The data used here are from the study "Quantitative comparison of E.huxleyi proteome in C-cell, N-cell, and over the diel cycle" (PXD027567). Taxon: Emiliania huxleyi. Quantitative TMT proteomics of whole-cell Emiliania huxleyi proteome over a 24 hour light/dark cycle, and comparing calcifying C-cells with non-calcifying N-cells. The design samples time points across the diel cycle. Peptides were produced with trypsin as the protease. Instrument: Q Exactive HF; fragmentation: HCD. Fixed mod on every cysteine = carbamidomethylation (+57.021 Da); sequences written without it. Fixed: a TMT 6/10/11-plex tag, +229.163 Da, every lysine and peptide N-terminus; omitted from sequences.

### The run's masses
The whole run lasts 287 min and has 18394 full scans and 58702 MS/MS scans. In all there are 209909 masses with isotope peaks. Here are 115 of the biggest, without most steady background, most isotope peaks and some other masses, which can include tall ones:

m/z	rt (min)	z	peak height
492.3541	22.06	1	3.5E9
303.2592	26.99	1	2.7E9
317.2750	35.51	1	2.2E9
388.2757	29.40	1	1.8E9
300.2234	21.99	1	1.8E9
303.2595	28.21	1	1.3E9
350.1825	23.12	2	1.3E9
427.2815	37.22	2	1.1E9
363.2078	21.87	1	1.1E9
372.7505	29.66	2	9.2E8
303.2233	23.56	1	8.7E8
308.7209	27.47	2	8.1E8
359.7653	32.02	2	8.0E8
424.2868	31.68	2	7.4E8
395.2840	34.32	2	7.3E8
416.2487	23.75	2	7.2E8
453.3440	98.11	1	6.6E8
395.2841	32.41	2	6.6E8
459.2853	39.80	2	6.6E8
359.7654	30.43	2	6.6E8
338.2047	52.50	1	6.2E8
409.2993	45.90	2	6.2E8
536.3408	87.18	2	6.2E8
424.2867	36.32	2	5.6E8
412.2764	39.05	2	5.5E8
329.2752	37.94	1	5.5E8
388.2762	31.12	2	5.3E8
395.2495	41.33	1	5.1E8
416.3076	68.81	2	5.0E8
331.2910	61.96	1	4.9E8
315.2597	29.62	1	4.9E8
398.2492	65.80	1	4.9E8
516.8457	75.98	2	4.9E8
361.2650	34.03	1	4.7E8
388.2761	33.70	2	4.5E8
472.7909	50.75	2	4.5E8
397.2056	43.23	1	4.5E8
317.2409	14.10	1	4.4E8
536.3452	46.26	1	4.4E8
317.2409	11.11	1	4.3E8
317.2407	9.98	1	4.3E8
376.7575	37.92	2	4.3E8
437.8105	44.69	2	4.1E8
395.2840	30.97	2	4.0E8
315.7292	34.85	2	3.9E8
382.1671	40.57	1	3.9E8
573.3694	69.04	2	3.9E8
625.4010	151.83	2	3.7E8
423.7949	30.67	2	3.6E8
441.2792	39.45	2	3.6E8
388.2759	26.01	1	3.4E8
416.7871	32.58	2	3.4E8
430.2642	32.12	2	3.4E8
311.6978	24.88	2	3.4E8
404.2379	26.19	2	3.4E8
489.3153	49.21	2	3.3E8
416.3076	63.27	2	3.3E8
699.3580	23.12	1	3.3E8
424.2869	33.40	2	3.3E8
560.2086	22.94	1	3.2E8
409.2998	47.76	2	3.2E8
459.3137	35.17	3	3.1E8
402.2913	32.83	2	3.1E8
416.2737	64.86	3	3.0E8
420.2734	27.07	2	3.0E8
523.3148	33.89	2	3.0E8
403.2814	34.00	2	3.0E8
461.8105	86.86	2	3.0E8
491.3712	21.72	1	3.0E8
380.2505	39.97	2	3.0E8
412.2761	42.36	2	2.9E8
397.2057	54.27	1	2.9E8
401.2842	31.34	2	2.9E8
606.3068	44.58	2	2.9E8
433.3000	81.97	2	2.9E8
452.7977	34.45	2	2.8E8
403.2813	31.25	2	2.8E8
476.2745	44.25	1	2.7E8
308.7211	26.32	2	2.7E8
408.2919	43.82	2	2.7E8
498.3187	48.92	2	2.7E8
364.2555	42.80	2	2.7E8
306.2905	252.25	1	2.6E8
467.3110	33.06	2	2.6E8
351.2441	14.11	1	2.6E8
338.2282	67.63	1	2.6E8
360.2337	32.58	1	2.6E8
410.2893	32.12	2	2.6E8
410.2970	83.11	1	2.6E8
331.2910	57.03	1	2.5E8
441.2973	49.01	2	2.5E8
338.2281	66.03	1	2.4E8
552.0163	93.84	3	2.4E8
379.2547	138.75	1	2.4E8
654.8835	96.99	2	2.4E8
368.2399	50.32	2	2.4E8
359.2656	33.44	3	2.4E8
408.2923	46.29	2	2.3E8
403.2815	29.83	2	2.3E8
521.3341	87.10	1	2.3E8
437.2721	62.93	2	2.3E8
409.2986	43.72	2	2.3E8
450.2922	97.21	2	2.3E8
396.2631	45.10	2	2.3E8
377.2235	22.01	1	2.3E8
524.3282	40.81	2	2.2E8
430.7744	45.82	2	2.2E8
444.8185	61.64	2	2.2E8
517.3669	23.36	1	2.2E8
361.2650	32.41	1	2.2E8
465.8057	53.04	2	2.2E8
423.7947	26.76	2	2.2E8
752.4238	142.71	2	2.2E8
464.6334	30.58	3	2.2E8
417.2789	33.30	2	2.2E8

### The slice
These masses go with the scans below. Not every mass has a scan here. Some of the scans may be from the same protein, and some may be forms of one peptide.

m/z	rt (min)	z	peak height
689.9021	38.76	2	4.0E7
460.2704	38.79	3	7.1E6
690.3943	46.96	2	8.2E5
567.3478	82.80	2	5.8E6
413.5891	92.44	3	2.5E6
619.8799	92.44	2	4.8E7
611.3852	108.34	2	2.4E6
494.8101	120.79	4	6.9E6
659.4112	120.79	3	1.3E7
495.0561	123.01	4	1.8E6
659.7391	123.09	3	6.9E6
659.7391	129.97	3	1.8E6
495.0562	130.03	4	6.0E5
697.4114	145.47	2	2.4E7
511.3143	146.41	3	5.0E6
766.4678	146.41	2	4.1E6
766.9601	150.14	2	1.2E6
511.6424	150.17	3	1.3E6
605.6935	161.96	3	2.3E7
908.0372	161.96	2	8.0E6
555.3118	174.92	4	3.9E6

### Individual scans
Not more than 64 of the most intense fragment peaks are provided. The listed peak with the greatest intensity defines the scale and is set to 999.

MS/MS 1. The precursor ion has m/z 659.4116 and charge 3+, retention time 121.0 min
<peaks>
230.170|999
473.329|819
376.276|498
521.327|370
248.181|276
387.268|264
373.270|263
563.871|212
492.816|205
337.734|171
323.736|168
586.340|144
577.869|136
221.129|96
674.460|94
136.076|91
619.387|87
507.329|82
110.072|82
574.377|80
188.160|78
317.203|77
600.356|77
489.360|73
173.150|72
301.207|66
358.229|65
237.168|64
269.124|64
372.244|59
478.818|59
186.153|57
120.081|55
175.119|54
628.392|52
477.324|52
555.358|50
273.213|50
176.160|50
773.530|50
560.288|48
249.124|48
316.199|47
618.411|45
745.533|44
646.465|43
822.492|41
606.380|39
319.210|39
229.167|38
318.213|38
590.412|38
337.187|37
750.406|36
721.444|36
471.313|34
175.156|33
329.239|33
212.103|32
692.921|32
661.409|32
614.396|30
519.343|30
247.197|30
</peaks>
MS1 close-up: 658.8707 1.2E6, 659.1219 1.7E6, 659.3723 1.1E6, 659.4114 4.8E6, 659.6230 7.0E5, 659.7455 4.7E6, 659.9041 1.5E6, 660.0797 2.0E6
Ion assignments:
376.28	y1 +K
473.33	y2 +P
237.17	y2++
574.38	y3 +T
721.44	y4 +F
822.49	y5 +T
317.20	b1 +S
674.46	b2 +K
337.73	b2++
773.53	b3 +V
387.27	b3++
492.82	b5++ +PN
521.33	b6++ +G
577.87	b7++ +I
628.39	b8++ +T
619.39	b8-H2O++
692.92	b9-H2O++
646.47	a2
745.53	a3
212.10	internal PN
221.13	internal TF-CO
249.12	internal TF
269.12	internal PNG
120.08	imm(F)
230.17	cleaved tag
Likeliest peptide: SKVPNGITFTPK
Est. probability: 99%

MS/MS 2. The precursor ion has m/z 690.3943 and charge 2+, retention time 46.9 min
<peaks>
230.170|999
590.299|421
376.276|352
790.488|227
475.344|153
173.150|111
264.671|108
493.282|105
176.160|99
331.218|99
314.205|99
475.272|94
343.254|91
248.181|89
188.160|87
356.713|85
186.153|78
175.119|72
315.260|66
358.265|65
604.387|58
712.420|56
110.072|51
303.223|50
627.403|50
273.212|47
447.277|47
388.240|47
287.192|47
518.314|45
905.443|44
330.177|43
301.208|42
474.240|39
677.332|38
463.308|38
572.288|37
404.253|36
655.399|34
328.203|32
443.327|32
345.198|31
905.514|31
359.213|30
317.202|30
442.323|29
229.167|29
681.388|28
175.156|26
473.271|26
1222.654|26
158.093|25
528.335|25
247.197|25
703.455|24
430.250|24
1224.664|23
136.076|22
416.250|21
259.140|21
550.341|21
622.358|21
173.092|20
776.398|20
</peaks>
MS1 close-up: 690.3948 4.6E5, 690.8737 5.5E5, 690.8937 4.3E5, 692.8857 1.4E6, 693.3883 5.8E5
Ion assignments:
376.28	y1 +K
475.34	y2 +V
604.39	y3 +E
703.46	y4 +V
790.49	y5 +S
905.51	y6 +N(+0.98)
331.22	b1 +T
388.24	b2 +G
475.27	b3 +S
590.30	b4 +N(+0.98)
677.33	b5 +S
776.40	b6 +V
905.44	b7 +E
358.27	y1-H2O
572.29	b4-H2O
303.22	a1
447.28	a3
681.39	prec-H2O++
230.17	cleaved tag
Likeliest peptide: TGSN(+0.98)SVEVK
Est. probability: 99%

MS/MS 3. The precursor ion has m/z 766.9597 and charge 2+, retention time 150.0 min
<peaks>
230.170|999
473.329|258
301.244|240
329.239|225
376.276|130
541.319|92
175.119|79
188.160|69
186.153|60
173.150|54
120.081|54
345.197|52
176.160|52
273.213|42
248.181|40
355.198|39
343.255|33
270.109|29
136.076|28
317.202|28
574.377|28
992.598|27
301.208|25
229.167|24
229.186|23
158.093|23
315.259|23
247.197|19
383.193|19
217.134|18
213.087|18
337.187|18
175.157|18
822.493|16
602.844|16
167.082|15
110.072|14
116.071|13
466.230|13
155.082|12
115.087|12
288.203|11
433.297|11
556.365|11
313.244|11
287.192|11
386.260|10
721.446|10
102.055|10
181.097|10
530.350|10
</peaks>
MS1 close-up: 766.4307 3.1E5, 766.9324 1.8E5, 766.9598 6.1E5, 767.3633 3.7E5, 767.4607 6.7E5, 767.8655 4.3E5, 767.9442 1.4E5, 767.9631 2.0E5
Against scan 1, this peptide measures about 443.31 Da lighter. The peaks in common include scan 1's y1, y2, y3, y4 and y5.
Ion assignments:
376.28	y1 +K
473.33	y2 +P
574.38	y3 +T
721.45	y4 +F
822.49	y5 +T
992.60	y7 +GI
602.84	y9++ +PN(+0.98)
329.24	b1 +V
541.32	b3 +PN(+0.98)
556.37	y3-H2O
301.24	a1
270.11	internal PN(+0.98)G
383.19	internal PN(+0.98)GI
120.08	imm(F)
230.17	cleaved tag
Likeliest peptide: VPN(+0.98)GITFTPK
Est. probability: 95%

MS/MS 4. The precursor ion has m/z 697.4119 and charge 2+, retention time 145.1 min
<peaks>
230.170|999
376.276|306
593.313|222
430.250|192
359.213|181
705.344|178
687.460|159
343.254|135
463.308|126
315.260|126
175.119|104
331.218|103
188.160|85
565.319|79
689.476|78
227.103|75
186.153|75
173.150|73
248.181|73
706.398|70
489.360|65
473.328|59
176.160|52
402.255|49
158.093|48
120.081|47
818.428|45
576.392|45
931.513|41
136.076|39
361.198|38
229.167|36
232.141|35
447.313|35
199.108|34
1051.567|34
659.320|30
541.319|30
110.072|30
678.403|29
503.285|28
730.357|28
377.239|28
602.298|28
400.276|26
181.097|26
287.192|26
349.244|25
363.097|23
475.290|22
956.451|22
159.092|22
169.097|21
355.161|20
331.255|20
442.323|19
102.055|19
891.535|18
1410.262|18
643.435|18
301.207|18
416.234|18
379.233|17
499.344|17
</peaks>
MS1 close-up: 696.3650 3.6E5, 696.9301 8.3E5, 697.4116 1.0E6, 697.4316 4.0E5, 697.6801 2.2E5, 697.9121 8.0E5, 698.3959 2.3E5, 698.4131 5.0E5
Ion assignments:
376.28	y1 +K
463.31	y2 +S
576.39	y3 +L
689.48	y4 +L
891.54	y6 +SD
1051.57	y7 +C
343.25	b1 +L
503.29	b2 +C
705.34	b4 +SD
818.43	b5 +L
931.51	b6 +L
315.26	a1
475.29	a2
363.10	internal CSD
230.17	cleaved tag
Likeliest peptide: LCSDLLSK
Est. probability: 99%

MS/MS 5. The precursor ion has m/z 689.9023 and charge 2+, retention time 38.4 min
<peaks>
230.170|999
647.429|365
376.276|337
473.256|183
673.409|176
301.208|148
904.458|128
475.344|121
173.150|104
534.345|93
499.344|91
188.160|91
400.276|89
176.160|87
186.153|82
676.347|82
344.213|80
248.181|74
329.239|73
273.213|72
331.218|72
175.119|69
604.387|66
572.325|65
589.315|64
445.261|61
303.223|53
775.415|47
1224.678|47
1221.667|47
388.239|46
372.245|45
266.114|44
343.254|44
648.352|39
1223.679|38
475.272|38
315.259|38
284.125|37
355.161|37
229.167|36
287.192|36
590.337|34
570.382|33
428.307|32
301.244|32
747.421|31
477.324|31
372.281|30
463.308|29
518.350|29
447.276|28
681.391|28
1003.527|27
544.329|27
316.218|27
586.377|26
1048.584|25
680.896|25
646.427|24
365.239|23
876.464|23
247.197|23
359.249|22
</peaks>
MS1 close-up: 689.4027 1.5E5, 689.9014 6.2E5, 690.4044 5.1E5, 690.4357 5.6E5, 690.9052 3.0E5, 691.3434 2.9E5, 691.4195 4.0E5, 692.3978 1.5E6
Against scan 2, the neutral mass is about 0.98 Da lighter. The peaks in common include that scan's b1, b2, b3, y1, y2 and y3. Shifted by that mass: that scan's b4 to 589.32, b5 to 676.35, b6 to 775.42, b7 to 904.46.
Ion assignments:
376.28	y1 +K
475.34	y2 +V
604.39	y3 +E
1048.58	y8
331.22	b1 +T
388.24	b2 +G
475.27	b3 +S
589.32	b4 +N
676.35	b5 +S
775.42	b6 +V
904.46	b7 +E
1003.53	b8 +V
359.25	y1-NH3
586.38	y3-H2O
303.22	a1
447.28	a3
648.35	a5
747.42	a6
876.46	a7
680.90	prec-H2O++
681.39	prec-NH3++
230.17	cleaved tag
Likeliest peptide: TGSNSVEVK
Est. probability: 99%

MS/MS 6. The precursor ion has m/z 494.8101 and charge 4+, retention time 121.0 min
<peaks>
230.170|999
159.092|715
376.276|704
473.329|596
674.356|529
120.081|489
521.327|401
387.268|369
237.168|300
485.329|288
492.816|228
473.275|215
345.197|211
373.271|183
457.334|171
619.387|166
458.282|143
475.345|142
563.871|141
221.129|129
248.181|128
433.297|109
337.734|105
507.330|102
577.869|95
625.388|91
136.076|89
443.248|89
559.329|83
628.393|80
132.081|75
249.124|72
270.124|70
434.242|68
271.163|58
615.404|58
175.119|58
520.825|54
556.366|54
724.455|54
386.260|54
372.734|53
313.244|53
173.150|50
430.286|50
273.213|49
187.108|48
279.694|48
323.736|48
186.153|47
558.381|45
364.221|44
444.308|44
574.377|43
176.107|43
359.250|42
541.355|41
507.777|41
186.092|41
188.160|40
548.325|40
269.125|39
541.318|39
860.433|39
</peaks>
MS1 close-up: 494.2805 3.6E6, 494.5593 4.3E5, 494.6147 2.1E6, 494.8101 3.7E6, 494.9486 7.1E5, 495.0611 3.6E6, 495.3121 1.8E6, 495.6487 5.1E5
The same neutral mass as scan 1, in a different charge state and at about the same time. Recurring here: scan 1's b5++, b6++, b7++, b8++, y1, y2, y2++ and y3.
Ion assignments:
376.28	y1 +K
473.33	y2 +P
237.17	y2++
574.38	y3 +T
337.73	b2++ +SK
387.27	b3++ +V
492.82	b5++ +PN
521.33	b6++ +G
577.87	b7++ +I
628.39	b8++ +T
359.25	y1-NH3
556.37	y3-H2O
619.39	b8-H2O++
269.13	internal PNG
120.08	imm(F)
230.17	cleaved tag
Likeliest peptide: SKVPNGITFTPK
Est. probability: 99%

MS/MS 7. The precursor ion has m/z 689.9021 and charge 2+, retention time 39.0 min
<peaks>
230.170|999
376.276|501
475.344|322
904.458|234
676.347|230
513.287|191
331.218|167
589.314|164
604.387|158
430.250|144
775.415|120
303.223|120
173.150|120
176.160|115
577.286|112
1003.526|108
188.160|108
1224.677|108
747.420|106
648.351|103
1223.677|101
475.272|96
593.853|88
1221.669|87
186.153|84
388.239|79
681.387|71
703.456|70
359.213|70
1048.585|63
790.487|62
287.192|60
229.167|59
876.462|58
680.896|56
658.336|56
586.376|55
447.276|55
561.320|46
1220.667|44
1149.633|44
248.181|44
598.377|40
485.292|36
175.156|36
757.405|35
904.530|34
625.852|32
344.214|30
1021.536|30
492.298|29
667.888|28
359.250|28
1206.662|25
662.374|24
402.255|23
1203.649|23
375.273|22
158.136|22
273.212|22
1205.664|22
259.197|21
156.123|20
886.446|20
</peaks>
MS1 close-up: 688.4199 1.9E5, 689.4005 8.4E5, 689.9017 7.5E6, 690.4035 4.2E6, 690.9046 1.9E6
The same precursor as scan 5. The peaks in common include that scan's b5, b6, b7, b8, y1, y2, y3 and y8.
Ion assignments:
376.28	y1 +K
475.34	y2 +V
604.39	y3 +E
703.46	y4 +V
790.49	y5 +S
904.53	y6 +N
1048.59	y8 +GS
331.22	b1 +T
388.24	b2 +G
475.27	b3 +S
589.31	b4 +N
676.35	b5 +S
775.42	b6 +V
904.46	b7 +E
1003.53	b8 +V
359.25	y1-NH3
586.38	y3-H2O
658.34	b5-H2O
757.41	b6-H2O
886.45	b7-H2O
303.22	a1
447.28	a3
561.32	a4
648.35	a5
747.42	a6
876.46	a7
680.90	prec-H2O++
681.39	prec-NH3++
230.17	cleaved tag
Likeliest peptide: TGSNSVEVK
Est. probability: 99%

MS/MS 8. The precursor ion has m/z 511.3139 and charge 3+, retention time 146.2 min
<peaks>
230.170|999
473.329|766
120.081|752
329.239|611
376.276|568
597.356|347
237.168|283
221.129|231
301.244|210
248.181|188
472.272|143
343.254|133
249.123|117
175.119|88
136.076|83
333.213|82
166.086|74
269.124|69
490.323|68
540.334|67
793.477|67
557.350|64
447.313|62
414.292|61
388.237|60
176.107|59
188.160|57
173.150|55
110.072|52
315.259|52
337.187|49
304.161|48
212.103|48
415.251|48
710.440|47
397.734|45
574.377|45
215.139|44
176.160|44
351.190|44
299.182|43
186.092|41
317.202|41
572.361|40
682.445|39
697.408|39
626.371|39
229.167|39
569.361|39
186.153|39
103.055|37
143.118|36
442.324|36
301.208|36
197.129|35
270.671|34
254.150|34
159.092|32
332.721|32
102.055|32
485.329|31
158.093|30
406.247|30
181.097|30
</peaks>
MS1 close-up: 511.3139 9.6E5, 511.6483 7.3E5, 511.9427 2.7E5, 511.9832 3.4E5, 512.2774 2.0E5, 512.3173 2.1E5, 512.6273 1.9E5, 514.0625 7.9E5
Relative to scan 3, this peptide measures about 0.98 Da lighter. Shared peaks include that scan's b1, y1, y2 and y3. Moved by the same mass: scan 3's b3 to 540.33.
Ion assignments:
376.28	y1 +K
473.33	y2 +P
237.17	y2++
574.38	y3 +T
329.24	b1 +V
540.33	b3 +PN
597.36	b4 +G
710.44	b5 +I
557.35	y3-NH3
793.48	b6-H2O
301.24	a1
569.36	a4
682.45	a5
197.13	internal IT-H2O
212.10	internal PN
215.14	internal IT
221.13	internal TF-CO
249.12	internal TF
269.12	internal PNG
120.08	imm(F)
230.17	cleaved tag
Likeliest peptide: VPNGITFTPK
Est. probability: 99%

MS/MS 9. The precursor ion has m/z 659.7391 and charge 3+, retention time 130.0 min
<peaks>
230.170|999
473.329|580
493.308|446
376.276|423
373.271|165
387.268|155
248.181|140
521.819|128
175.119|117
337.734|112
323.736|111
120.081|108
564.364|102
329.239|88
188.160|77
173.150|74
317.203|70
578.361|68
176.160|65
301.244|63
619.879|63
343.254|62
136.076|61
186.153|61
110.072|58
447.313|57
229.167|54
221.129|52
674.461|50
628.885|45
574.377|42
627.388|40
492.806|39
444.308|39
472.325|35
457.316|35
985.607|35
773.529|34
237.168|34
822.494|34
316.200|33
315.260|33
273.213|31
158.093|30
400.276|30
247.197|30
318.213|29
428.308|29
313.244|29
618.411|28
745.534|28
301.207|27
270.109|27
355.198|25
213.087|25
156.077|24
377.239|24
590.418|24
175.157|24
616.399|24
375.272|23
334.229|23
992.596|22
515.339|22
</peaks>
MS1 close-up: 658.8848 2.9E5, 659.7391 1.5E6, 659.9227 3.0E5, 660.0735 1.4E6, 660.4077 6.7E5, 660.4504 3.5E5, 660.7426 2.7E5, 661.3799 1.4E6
Relative to scan 1, the neutral mass is about 0.98 Da heavier. Shared peaks include that scan's b2++, b3, b3++, y1, y2, y2++, y3 and y5. Shifted by that mass, divided by the ion's charge: scan 1's b5++ to 493.31, b6++ to 521.82, b7++ to 578.36, b8++ to 628.89.
Ion assignments:
376.28	y1 +K
473.33	y2 +P
237.17	y2++
574.38	y3 +T
822.49	y5 +TF
992.60	y7 +GI
317.20	b1 +S
674.46	b2 +K
337.73	b2++
773.53	b3 +V
387.27	b3++
985.61	b5 +PN(+0.98)
493.31	b5++
521.82	b6++ +G
578.36	b7++ +I
628.89	b8++ +T
619.88	b8-H2O++
745.53	a3
213.09	internal PN(+0.98)
270.11	internal PN(+0.98)G
120.08	imm(F)
230.17	cleaved tag
Likeliest peptide: SKVPN(+0.98)GITFTPK
Est. probability: 98%

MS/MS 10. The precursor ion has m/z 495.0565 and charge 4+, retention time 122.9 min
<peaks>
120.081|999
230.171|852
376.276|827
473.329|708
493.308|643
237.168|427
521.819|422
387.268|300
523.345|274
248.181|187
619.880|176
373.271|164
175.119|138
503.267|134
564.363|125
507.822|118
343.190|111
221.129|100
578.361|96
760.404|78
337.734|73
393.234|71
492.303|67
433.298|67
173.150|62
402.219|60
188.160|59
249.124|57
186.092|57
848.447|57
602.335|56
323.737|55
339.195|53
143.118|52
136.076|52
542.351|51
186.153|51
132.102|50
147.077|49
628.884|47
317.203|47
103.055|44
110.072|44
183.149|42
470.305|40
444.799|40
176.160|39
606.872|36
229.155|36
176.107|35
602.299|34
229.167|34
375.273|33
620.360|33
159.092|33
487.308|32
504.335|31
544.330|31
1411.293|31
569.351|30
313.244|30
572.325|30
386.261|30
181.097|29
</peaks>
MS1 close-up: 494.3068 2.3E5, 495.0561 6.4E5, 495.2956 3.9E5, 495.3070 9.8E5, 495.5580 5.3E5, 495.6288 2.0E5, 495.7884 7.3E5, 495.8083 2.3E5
Same neutral mass as scan 9, at another charge, but 7 min earlier. Recurring here: that scan's b3++, b5++, b6++, b7++, b8++, y1, y2 and y2++.
Ion assignments:
376.28	y1 +K
473.33	y2 +P
237.17	y2++
317.20	b1 +S
337.73	b2++ +K
387.27	b3++ +V
493.31	b5++ +PN(+0.98)
521.82	b6++ +G
578.36	b7++ +I
628.88	b8++ +T
569.35	b7-H2O++
619.88	b8-H2O++
221.13	internal TF-CO
249.12	internal TF
120.08	imm(F)
230.17	cleaved tag
Likeliest peptide: SKVPN(+0.98)GITFTPK
Est. probability: 95%

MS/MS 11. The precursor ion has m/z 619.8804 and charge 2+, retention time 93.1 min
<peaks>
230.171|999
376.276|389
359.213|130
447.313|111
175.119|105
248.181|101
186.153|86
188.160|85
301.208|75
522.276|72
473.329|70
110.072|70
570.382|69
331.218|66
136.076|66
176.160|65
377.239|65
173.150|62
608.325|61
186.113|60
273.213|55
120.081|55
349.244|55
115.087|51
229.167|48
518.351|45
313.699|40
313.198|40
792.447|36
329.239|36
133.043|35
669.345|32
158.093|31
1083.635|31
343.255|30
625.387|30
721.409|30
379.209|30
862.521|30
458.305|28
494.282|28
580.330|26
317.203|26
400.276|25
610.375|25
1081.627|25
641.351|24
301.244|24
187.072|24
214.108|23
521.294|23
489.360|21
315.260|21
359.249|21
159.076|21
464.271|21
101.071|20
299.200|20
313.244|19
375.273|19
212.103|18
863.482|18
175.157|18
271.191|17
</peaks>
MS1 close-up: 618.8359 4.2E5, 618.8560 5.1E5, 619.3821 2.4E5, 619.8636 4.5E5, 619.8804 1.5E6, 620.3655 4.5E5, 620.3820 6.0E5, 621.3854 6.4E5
Ion assignments:
376.28	y1 +K
447.31	y2 +A
518.35	y3 +A
862.52	y7
377.24	b1 +F
464.27	b2 +S
521.29	b3 +G
608.33	b4 +S
721.41	b5 +L
792.45	b6 +A
863.48	b7 +A
359.25	y1-NH3
349.24	a1
580.33	a4
120.08	imm(F)
230.17	cleaved tag
Likeliest peptide: FSGSLAAK
Est. probability: 99%

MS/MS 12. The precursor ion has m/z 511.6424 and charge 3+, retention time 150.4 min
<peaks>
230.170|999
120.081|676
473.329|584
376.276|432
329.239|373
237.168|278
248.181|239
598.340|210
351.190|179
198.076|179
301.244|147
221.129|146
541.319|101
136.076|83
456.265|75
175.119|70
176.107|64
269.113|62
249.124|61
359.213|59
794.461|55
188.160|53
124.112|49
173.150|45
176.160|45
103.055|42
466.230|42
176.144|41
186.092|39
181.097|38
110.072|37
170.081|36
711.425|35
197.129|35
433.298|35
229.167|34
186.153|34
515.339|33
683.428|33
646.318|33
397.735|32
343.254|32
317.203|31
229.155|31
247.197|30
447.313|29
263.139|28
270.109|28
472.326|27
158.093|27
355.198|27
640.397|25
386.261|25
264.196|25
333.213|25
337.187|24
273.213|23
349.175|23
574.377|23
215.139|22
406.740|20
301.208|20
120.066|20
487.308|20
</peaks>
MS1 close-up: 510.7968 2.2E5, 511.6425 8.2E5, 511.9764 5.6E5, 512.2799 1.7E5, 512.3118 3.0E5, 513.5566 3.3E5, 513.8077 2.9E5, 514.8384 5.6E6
The same neutral mass as scan 3, at another charge and at about the same time. Shared peaks include that scan's b1, b3, y1, y2 and y3.
Ion assignments:
376.28	y1 +K
473.33	y2 +P
237.17	y2++
574.38	y3 +T
329.24	b1 +V
541.32	b3 +PN(+0.98)
598.34	b4 +G
711.43	b5 +I
794.46	b6-H2O
301.24	a1
683.43	a5
197.13	internal IT-H2O
215.14	internal IT
221.13	internal TF-CO
249.12	internal TF
270.11	internal PN(+0.98)G
120.08	imm(F)
230.17	cleaved tag
Likeliest peptide: VPN(+0.98)GITFTPK
Est. probability: 98%

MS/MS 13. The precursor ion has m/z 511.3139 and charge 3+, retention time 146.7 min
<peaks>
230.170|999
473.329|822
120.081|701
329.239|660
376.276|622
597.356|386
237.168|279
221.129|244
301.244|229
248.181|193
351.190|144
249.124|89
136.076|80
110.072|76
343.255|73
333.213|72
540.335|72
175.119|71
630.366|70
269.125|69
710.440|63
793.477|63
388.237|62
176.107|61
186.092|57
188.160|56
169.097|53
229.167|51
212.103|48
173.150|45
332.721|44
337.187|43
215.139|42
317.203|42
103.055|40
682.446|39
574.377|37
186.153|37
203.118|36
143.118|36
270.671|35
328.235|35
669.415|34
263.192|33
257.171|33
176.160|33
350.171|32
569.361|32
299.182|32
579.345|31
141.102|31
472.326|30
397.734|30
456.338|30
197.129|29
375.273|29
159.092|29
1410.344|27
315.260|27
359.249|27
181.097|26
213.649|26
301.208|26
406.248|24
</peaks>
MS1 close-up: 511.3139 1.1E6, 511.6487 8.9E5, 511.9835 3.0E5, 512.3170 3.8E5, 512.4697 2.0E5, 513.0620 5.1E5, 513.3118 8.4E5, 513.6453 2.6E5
Same precursor as scan 8. The peaks in common include scan 8's b1, b3, b4, b5, y1, y2, y2++ and y3.
Ion assignments:
376.28	y1 +K
473.33	y2 +P
237.17	y2++
574.38	y3 +T
329.24	b1 +V
540.34	b3 +PN
597.36	b4 +G
710.44	b5 +I
359.25	y1-NH3
579.35	b4-H2O
793.48	b6-H2O
301.24	a1
569.36	a4
682.45	a5
197.13	internal IT-H2O
212.10	internal PN
215.14	internal IT
221.13	internal TF-CO
249.12	internal TF
269.13	internal PNG
350.17	internal TFT
120.08	imm(F)
230.17	cleaved tag
Likeliest peptide: VPNGITFTPK
Est. probability: 99%

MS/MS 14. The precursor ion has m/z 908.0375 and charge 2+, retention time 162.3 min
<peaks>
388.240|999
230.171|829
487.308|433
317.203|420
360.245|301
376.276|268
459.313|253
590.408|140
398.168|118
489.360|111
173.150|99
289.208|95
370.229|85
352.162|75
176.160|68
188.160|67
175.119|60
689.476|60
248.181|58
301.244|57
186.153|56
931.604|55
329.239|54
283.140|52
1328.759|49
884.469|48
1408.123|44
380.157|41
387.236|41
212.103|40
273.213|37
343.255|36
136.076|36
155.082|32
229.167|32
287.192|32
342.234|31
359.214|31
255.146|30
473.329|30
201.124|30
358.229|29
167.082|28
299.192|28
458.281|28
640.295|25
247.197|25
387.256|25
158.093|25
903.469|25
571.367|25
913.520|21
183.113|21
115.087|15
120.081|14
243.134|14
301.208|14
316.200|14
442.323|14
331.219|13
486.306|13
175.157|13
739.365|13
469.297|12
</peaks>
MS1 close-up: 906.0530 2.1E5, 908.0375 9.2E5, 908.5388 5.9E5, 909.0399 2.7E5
Ion assignments:
376.28	y1 +K
489.36	y2 +L
590.41	y3 +T
689.48	y4 +V
931.60	y6 +LE
1328.76	y11
317.20	b1 +S
388.24	b2 +A
487.31	b3 +V
884.47	b8
370.23	b2-H2O
469.30	b3-H2O
289.21	a1
360.25	a2
459.31	a3
155.08	internal PG
183.11	internal VT-H2O
201.12	internal VT
212.10	internal PGG
243.13	internal LE
283.14	internal PGGA
398.17	internal PGGAD
230.17	cleaved tag
Likeliest peptide: SAVPGGADLEVTLK
Est. probability: 99%

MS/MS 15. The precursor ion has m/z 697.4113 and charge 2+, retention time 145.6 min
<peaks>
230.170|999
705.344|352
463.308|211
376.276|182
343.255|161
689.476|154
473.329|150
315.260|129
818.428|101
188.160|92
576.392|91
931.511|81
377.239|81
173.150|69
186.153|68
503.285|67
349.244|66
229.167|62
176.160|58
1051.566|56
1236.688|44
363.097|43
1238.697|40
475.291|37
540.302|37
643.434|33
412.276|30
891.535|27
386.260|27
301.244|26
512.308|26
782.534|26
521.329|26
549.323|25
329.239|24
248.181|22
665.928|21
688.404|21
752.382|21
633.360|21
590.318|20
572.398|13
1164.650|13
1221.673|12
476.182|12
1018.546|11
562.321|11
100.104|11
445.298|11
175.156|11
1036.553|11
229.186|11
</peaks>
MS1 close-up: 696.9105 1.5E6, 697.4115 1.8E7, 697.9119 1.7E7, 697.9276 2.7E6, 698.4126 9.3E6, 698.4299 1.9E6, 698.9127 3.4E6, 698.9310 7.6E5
The same precursor as scan 4. Recurring here: that scan's b5, b6, y1, y2, y3, y4, y6 and y7.
Ion assignments:
376.28	y1 +K
463.31	y2 +S
576.39	y3 +L
689.48	y4 +L
891.54	y6 +SD
1051.57	y7 +C
343.26	b1 +L
503.29	b2 +C
590.32	b3 +S
705.34	b4 +D
818.43	b5 +L
931.51	b6 +L
1018.55	b7 +S
445.30	y2-H2O
315.26	a1
475.29	a2
562.32	a3
688.40	prec-H2O++
363.10	internal CSD
476.18	internal CSDL
230.17	cleaved tag
Likeliest peptide: LCSDLLSK
Est. probability: 99%

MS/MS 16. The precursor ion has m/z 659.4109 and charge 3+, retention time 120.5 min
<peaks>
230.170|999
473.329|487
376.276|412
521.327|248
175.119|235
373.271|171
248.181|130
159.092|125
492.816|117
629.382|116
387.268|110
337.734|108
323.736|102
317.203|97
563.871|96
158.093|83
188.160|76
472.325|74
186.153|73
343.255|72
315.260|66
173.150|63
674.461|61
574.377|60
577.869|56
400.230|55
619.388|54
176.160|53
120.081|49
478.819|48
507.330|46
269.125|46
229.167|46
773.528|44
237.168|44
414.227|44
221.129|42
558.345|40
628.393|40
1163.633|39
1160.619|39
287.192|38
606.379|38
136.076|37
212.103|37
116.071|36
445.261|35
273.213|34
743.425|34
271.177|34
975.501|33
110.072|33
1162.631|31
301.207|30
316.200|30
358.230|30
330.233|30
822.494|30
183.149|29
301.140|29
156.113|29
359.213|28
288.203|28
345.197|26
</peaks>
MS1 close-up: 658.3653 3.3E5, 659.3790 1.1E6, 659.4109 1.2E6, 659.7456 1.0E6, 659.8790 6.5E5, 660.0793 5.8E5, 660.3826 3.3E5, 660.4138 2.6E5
The same neutral mass as scan 6, in a different charge state and at about the same time. Recurring here: that scan's b5++, b6++, b7++, b8++, y1, y2, y2++ and y3.
Ion assignments:
376.28	y1 +K
473.33	y2 +P
237.17	y2++
574.38	y3 +T
822.49	y5 +TF
317.20	b1 +S
674.46	b2 +K
337.73	b2++
773.53	b3 +V
387.27	b3++
492.82	b5++ +PN
521.33	b6++ +G
577.87	b7++ +I
628.39	b8++ +T
619.39	b8-H2O++
269.13	internal PNG
120.08	imm(F)
230.17	cleaved tag
Likeliest peptide: SKVPNGITFTPK
Est. probability: 99%

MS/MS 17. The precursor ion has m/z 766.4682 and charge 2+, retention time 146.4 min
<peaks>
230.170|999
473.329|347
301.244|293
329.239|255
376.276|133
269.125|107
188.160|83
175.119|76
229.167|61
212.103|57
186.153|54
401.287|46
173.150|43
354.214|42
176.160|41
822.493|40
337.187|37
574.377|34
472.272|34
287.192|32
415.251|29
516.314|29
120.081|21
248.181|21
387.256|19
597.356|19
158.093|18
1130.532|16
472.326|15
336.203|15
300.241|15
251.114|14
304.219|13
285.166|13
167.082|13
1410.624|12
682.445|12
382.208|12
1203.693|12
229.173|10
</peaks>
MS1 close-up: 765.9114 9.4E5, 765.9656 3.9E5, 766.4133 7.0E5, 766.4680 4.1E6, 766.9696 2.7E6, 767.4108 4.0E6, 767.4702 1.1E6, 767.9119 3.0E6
The same neutral mass as scan 8, in a different charge state and at about the same time. The peaks in common include that scan's b1, b4, y1, y2 and y3.
Ion assignments:
376.28	y1 +K
473.33	y2 +P
574.38	y3 +T
822.49	y5 +TF
1203.69	y9
329.24	b1 +V
597.36	b4 +PNG
301.24	a1
269.13	internal PNG
382.21	internal PNGI
120.08	imm(F)
230.17	cleaved tag
Likeliest peptide: VPNGITFTPK
Est. probability: 99%
Likely also present: GQGPPFSDDLLR, charge 2, m/z 765.91; its peaks: y1 175.12, y3 401.29, b2 415.25, b3 472.27, y4 516.31, b9 1130.53

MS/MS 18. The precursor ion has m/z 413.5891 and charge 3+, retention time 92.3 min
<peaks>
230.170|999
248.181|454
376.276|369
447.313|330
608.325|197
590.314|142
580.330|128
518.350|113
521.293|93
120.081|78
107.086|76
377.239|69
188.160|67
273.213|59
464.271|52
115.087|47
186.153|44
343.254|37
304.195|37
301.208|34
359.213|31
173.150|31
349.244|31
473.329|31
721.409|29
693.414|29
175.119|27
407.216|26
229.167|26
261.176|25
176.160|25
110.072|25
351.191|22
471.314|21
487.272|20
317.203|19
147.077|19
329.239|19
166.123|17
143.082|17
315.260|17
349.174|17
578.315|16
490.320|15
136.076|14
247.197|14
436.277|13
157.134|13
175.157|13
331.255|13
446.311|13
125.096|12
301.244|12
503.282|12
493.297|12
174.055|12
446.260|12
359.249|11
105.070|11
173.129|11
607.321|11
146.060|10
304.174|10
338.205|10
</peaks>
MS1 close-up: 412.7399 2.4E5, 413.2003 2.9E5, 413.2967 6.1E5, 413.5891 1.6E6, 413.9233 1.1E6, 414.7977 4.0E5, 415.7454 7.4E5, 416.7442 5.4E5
The same neutral mass as scan 11, at another charge. Recurring here: scan 11's b1, b2, b3, b4, b5, y1, y2 and y3.
Ion assignments:
376.28	y1 +K
447.31	y2 +A
518.35	y3 +A
377.24	b1 +F
464.27	b2 +S
521.29	b3 +G
608.33	b4 +S
721.41	b5 +L
359.25	y1-NH3
446.26	b2-H2O
503.28	b3-H2O
590.31	b4-H2O
349.24	a1
436.28	a2
493.30	a3
580.33	a4
693.41	a5
120.08	imm(F)
230.17	cleaved tag
Likeliest peptide: FSGSLAAK
Est. probability: 99%

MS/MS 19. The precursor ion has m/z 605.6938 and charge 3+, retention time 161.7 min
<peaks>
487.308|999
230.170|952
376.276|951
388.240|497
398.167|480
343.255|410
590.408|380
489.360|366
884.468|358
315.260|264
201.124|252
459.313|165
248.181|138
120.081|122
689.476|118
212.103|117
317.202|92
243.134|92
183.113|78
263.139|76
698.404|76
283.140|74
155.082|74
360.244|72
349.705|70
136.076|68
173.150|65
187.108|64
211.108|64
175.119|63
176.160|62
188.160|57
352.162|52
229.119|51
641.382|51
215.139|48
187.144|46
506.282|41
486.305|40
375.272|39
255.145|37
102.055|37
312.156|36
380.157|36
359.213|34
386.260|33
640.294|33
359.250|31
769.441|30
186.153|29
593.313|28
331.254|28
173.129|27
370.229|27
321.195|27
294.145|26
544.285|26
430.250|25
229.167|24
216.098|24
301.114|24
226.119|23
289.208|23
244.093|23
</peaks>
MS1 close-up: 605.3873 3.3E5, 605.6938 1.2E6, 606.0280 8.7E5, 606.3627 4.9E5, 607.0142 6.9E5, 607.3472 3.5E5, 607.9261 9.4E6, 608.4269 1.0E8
Same neutral mass as scan 14, at another charge. Shared peaks include that scan's b1, b2, b3, b8, y1, y2, y3 and y4.
Ion assignments:
376.28	y1 +K
489.36	y2 +L
590.41	y3 +T
689.48	y4 +V
317.20	b1 +S
388.24	b2 +A
487.31	b3 +V
641.38	b5 +PG
698.40	b6 +G
769.44	b7 +A
884.47	b8 +D
359.25	y1-NH3
370.23	b2-H2O
289.21	a1
360.24	a2
459.31	a3
155.08	internal PG
173.13	internal VT-CO
183.11	internal VT-H2O
187.14	internal TL-CO
201.12	internal VT
212.10	internal PGG
215.14	internal TL
229.12	internal DL
243.13	internal LE
244.09	internal GAD
283.14	internal PGGA
301.11	internal GGAD
398.17	internal PGGAD
102.06	imm(E)
230.17	cleaved tag
Likeliest peptide: SAVPGGADLEVTLK
Est. probability: 99%

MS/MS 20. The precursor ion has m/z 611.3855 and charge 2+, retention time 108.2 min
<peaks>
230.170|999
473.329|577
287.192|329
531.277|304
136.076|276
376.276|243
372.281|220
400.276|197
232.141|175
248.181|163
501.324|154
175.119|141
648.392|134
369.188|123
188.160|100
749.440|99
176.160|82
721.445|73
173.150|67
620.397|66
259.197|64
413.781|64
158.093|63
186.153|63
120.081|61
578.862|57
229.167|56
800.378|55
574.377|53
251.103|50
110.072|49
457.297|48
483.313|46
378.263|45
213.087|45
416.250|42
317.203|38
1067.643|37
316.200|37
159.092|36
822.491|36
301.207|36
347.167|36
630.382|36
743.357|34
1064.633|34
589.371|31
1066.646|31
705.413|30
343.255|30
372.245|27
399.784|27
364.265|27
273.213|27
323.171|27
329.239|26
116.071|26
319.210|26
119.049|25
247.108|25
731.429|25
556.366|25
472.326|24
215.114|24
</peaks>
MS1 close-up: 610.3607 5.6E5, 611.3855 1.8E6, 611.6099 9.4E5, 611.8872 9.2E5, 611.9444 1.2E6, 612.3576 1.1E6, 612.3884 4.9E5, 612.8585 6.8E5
Relative to scan 8, the neutral mass is about 310.16 Da lighter. Recurring here: scan 8's y1, y2 and y3. Shifted by that mass: scan 8's b4 to 287.19 (b1 here), b5 to 400.28 (b2 here).
Ion assignments:
376.28	y1 +K
473.33	y2 +P
574.38	y3 +T
721.45	y4 +F
822.49	y5 +T
287.19	b1 +G
400.28	b2 +I
501.32	b3 +T
648.39	b4 +F
749.44	b5 +T
556.37	y3-H2O
483.31	b3-H2O
630.38	b4-H2O
731.43	b5-H2O
259.20	a1
372.28	a2
620.40	a4
120.08	imm(F)
230.17	cleaved tag
Likeliest peptide: GITFTPK
Est. probability: 99%

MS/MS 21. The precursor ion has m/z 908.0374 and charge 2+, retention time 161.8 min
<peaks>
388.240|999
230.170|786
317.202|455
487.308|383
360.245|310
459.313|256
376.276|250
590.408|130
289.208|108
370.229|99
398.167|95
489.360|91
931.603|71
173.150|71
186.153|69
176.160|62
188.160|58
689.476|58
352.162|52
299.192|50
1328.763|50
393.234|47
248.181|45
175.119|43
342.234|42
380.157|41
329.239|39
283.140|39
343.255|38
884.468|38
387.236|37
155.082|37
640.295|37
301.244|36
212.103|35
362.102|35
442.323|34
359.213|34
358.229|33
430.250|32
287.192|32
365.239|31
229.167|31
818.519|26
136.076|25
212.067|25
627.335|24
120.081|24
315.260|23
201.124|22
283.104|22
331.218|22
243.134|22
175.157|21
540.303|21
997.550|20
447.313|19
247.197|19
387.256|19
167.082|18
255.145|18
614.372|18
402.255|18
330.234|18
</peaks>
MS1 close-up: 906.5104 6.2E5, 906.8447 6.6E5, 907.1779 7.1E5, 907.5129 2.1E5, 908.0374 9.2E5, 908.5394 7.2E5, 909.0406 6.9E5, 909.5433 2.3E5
The same precursor as scan 14. The peaks in common include that scan's b3, b8, y1, y2, y3, y4, y6 and y11.
Ion assignments:
376.28	y1 +K
489.36	y2 +L
590.41	y3 +T
689.48	y4 +V
818.52	y5 +E
931.60	y6 +L
1328.76	y11
317.20	b1 +S
388.24	b2 +A
487.31	b3 +V
884.47	b8
997.55	b9 +L
370.23	b2-H2O
289.21	a1
360.25	a2
459.31	a3
155.08	internal PG
201.12	internal VT
212.10	internal PGG
243.13	internal LE
283.14	internal PGGA
398.17	internal PGGAD
230.17	cleaved tag
Likeliest peptide: SAVPGGADLEVTLK
Est. probability: 99%

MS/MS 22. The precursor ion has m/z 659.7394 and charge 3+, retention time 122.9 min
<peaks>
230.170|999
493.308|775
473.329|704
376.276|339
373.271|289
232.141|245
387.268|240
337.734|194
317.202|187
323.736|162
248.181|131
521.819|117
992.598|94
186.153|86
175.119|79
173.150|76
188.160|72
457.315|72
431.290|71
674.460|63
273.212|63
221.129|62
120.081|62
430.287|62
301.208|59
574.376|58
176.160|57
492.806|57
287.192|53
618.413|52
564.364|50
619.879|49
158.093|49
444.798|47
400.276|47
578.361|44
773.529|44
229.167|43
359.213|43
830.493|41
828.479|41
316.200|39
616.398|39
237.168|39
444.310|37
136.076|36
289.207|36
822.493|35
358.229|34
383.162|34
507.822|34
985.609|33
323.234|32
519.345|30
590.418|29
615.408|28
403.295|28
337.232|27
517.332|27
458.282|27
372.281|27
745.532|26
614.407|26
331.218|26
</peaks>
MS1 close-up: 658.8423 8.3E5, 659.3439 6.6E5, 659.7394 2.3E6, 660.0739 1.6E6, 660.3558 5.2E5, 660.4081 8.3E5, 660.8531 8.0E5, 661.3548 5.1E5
The same neutral mass as scan 10, in a different charge state and at about the same time. Recurring here: that scan's b2++, b3++, b5++, b6++, b7++, y1, y2 and y2++.
Ion assignments:
376.28	y1 +K
473.33	y2 +P
237.17	y2++
574.38	y3 +T
822.49	y5 +TF
992.60	y7 +GI
317.20	b1 +S
674.46	b2 +K
337.73	b2++
773.53	b3 +V
387.27	b3++
985.61	b5 +PN(+0.98)
493.31	b5++
521.82	b6++ +G
578.36	b7++ +I
619.88	b8-H2O++
289.21	a1
745.53	a3
120.08	imm(F)
230.17	cleaved tag
Likeliest peptide: SKVPN(+0.98)GITFTPK
Est. probability: 98%

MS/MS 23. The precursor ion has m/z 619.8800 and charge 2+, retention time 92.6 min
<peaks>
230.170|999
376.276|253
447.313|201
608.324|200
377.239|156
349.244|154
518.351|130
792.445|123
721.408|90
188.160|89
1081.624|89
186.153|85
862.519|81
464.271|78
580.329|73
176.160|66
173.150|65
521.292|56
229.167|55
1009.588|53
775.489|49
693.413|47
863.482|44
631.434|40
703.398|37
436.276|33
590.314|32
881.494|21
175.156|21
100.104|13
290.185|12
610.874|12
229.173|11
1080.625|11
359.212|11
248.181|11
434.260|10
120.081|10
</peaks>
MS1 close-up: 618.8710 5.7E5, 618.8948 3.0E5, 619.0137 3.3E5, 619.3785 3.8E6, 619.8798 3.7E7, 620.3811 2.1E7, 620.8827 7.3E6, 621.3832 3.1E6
The same neutral mass as scan 18, at another charge and at about the same time. The peaks in common include scan 18's b1, b2, b3, b4, b5, y1, y2 and y3.
Ion assignments:
376.28	y1 +K
447.31	y2 +A
518.35	y3 +A
631.43	y4 +L
775.49	y6 +GS
862.52	y7 +S
377.24	b1 +F
464.27	b2 +S
521.29	b3 +G
608.32	b4 +S
721.41	b5 +L
792.45	b6 +A
863.48	b7 +A
590.31	b4-H2O
703.40	b5-H2O
349.24	a1
436.28	a2
580.33	a4
693.41	a5
610.87	prec-H2O++
120.08	imm(F)
230.17	cleaved tag
Likeliest peptide: FSGSLAAK
Est. probability: 99%

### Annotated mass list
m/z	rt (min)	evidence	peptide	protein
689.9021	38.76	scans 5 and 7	TGSNSVEVK	Putative outer mitochondrial membrane protein porin (Q0MYW7)
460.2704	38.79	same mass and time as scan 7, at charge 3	TGSNSVEVK	Putative outer mitochondrial membrane protein porin (Q0MYW7)
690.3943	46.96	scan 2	TGSN(+0.98)SVEVK	Putative outer mitochondrial membrane protein porin (Q0MYW7)
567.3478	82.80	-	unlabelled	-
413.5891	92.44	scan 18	FSGSLAAK	Putative outer mitochondrial membrane protein porin (Q0MYW7)
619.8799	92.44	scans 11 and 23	FSGSLAAK	Putative outer mitochondrial membrane protein porin (Q0MYW7)
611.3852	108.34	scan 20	GITFTPK	Putative outer mitochondrial membrane protein porin (Q0MYW7)
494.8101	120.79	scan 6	SKVPNGITFTPK	Putative outer mitochondrial membrane protein porin (Q0MYW7)
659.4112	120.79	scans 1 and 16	SKVPNGITFTPK	Putative outer mitochondrial membrane protein porin (Q0MYW7)
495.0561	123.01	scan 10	SKVPN(+0.98)GITFTPK	Putative outer mitochondrial membrane protein porin (Q0MYW7)
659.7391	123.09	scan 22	SKVPN(+0.98)GITFTPK	Putative outer mitochondrial membrane protein porin (Q0MYW7)
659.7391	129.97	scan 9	SKVPN(+0.98)GITFTPK	Putative outer mitochondrial membrane protein porin (Q0MYW7)
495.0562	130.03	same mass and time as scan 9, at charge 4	SKVPN(+0.98)GITFTPK	Putative outer mitochondrial membrane protein porin (Q0MYW7)
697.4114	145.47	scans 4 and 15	LCSDLLSK	Putative outer mitochondrial membrane protein porin (Q0MYW7)
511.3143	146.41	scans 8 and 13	VPNGITFTPK	Putative outer mitochondrial membrane protein porin (Q0MYW7)
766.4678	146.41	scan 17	VPNGITFTPK	Putative outer mitochondrial membrane protein porin (Q0MYW7)
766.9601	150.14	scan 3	VPN(+0.98)GITFTPK	Putative outer mitochondrial membrane protein porin (Q0MYW7)
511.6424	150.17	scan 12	VPN(+0.98)GITFTPK	Putative outer mitochondrial membrane protein porin (Q0MYW7)
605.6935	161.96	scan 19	SAVPGGADLEVTLK	Putative outer mitochondrial membrane protein porin (Q0MYW7)
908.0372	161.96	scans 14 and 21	SAVPGGADLEVTLK	Putative outer mitochondrial membrane protein porin (Q0MYW7)
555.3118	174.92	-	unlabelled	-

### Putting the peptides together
- Scans 1, 2, 3, 4, 5, 6, 7, 8, 9, 10, 11, 12, 13, 14, 15, 16, 17, 18, 19, 20, 21, 22 and 23: 7 peptides of Putative outer mitochondrial membrane protein porin (Q0MYW7). These scans cover residues 12-19, 23-43 and 51-72 of its 286 residues.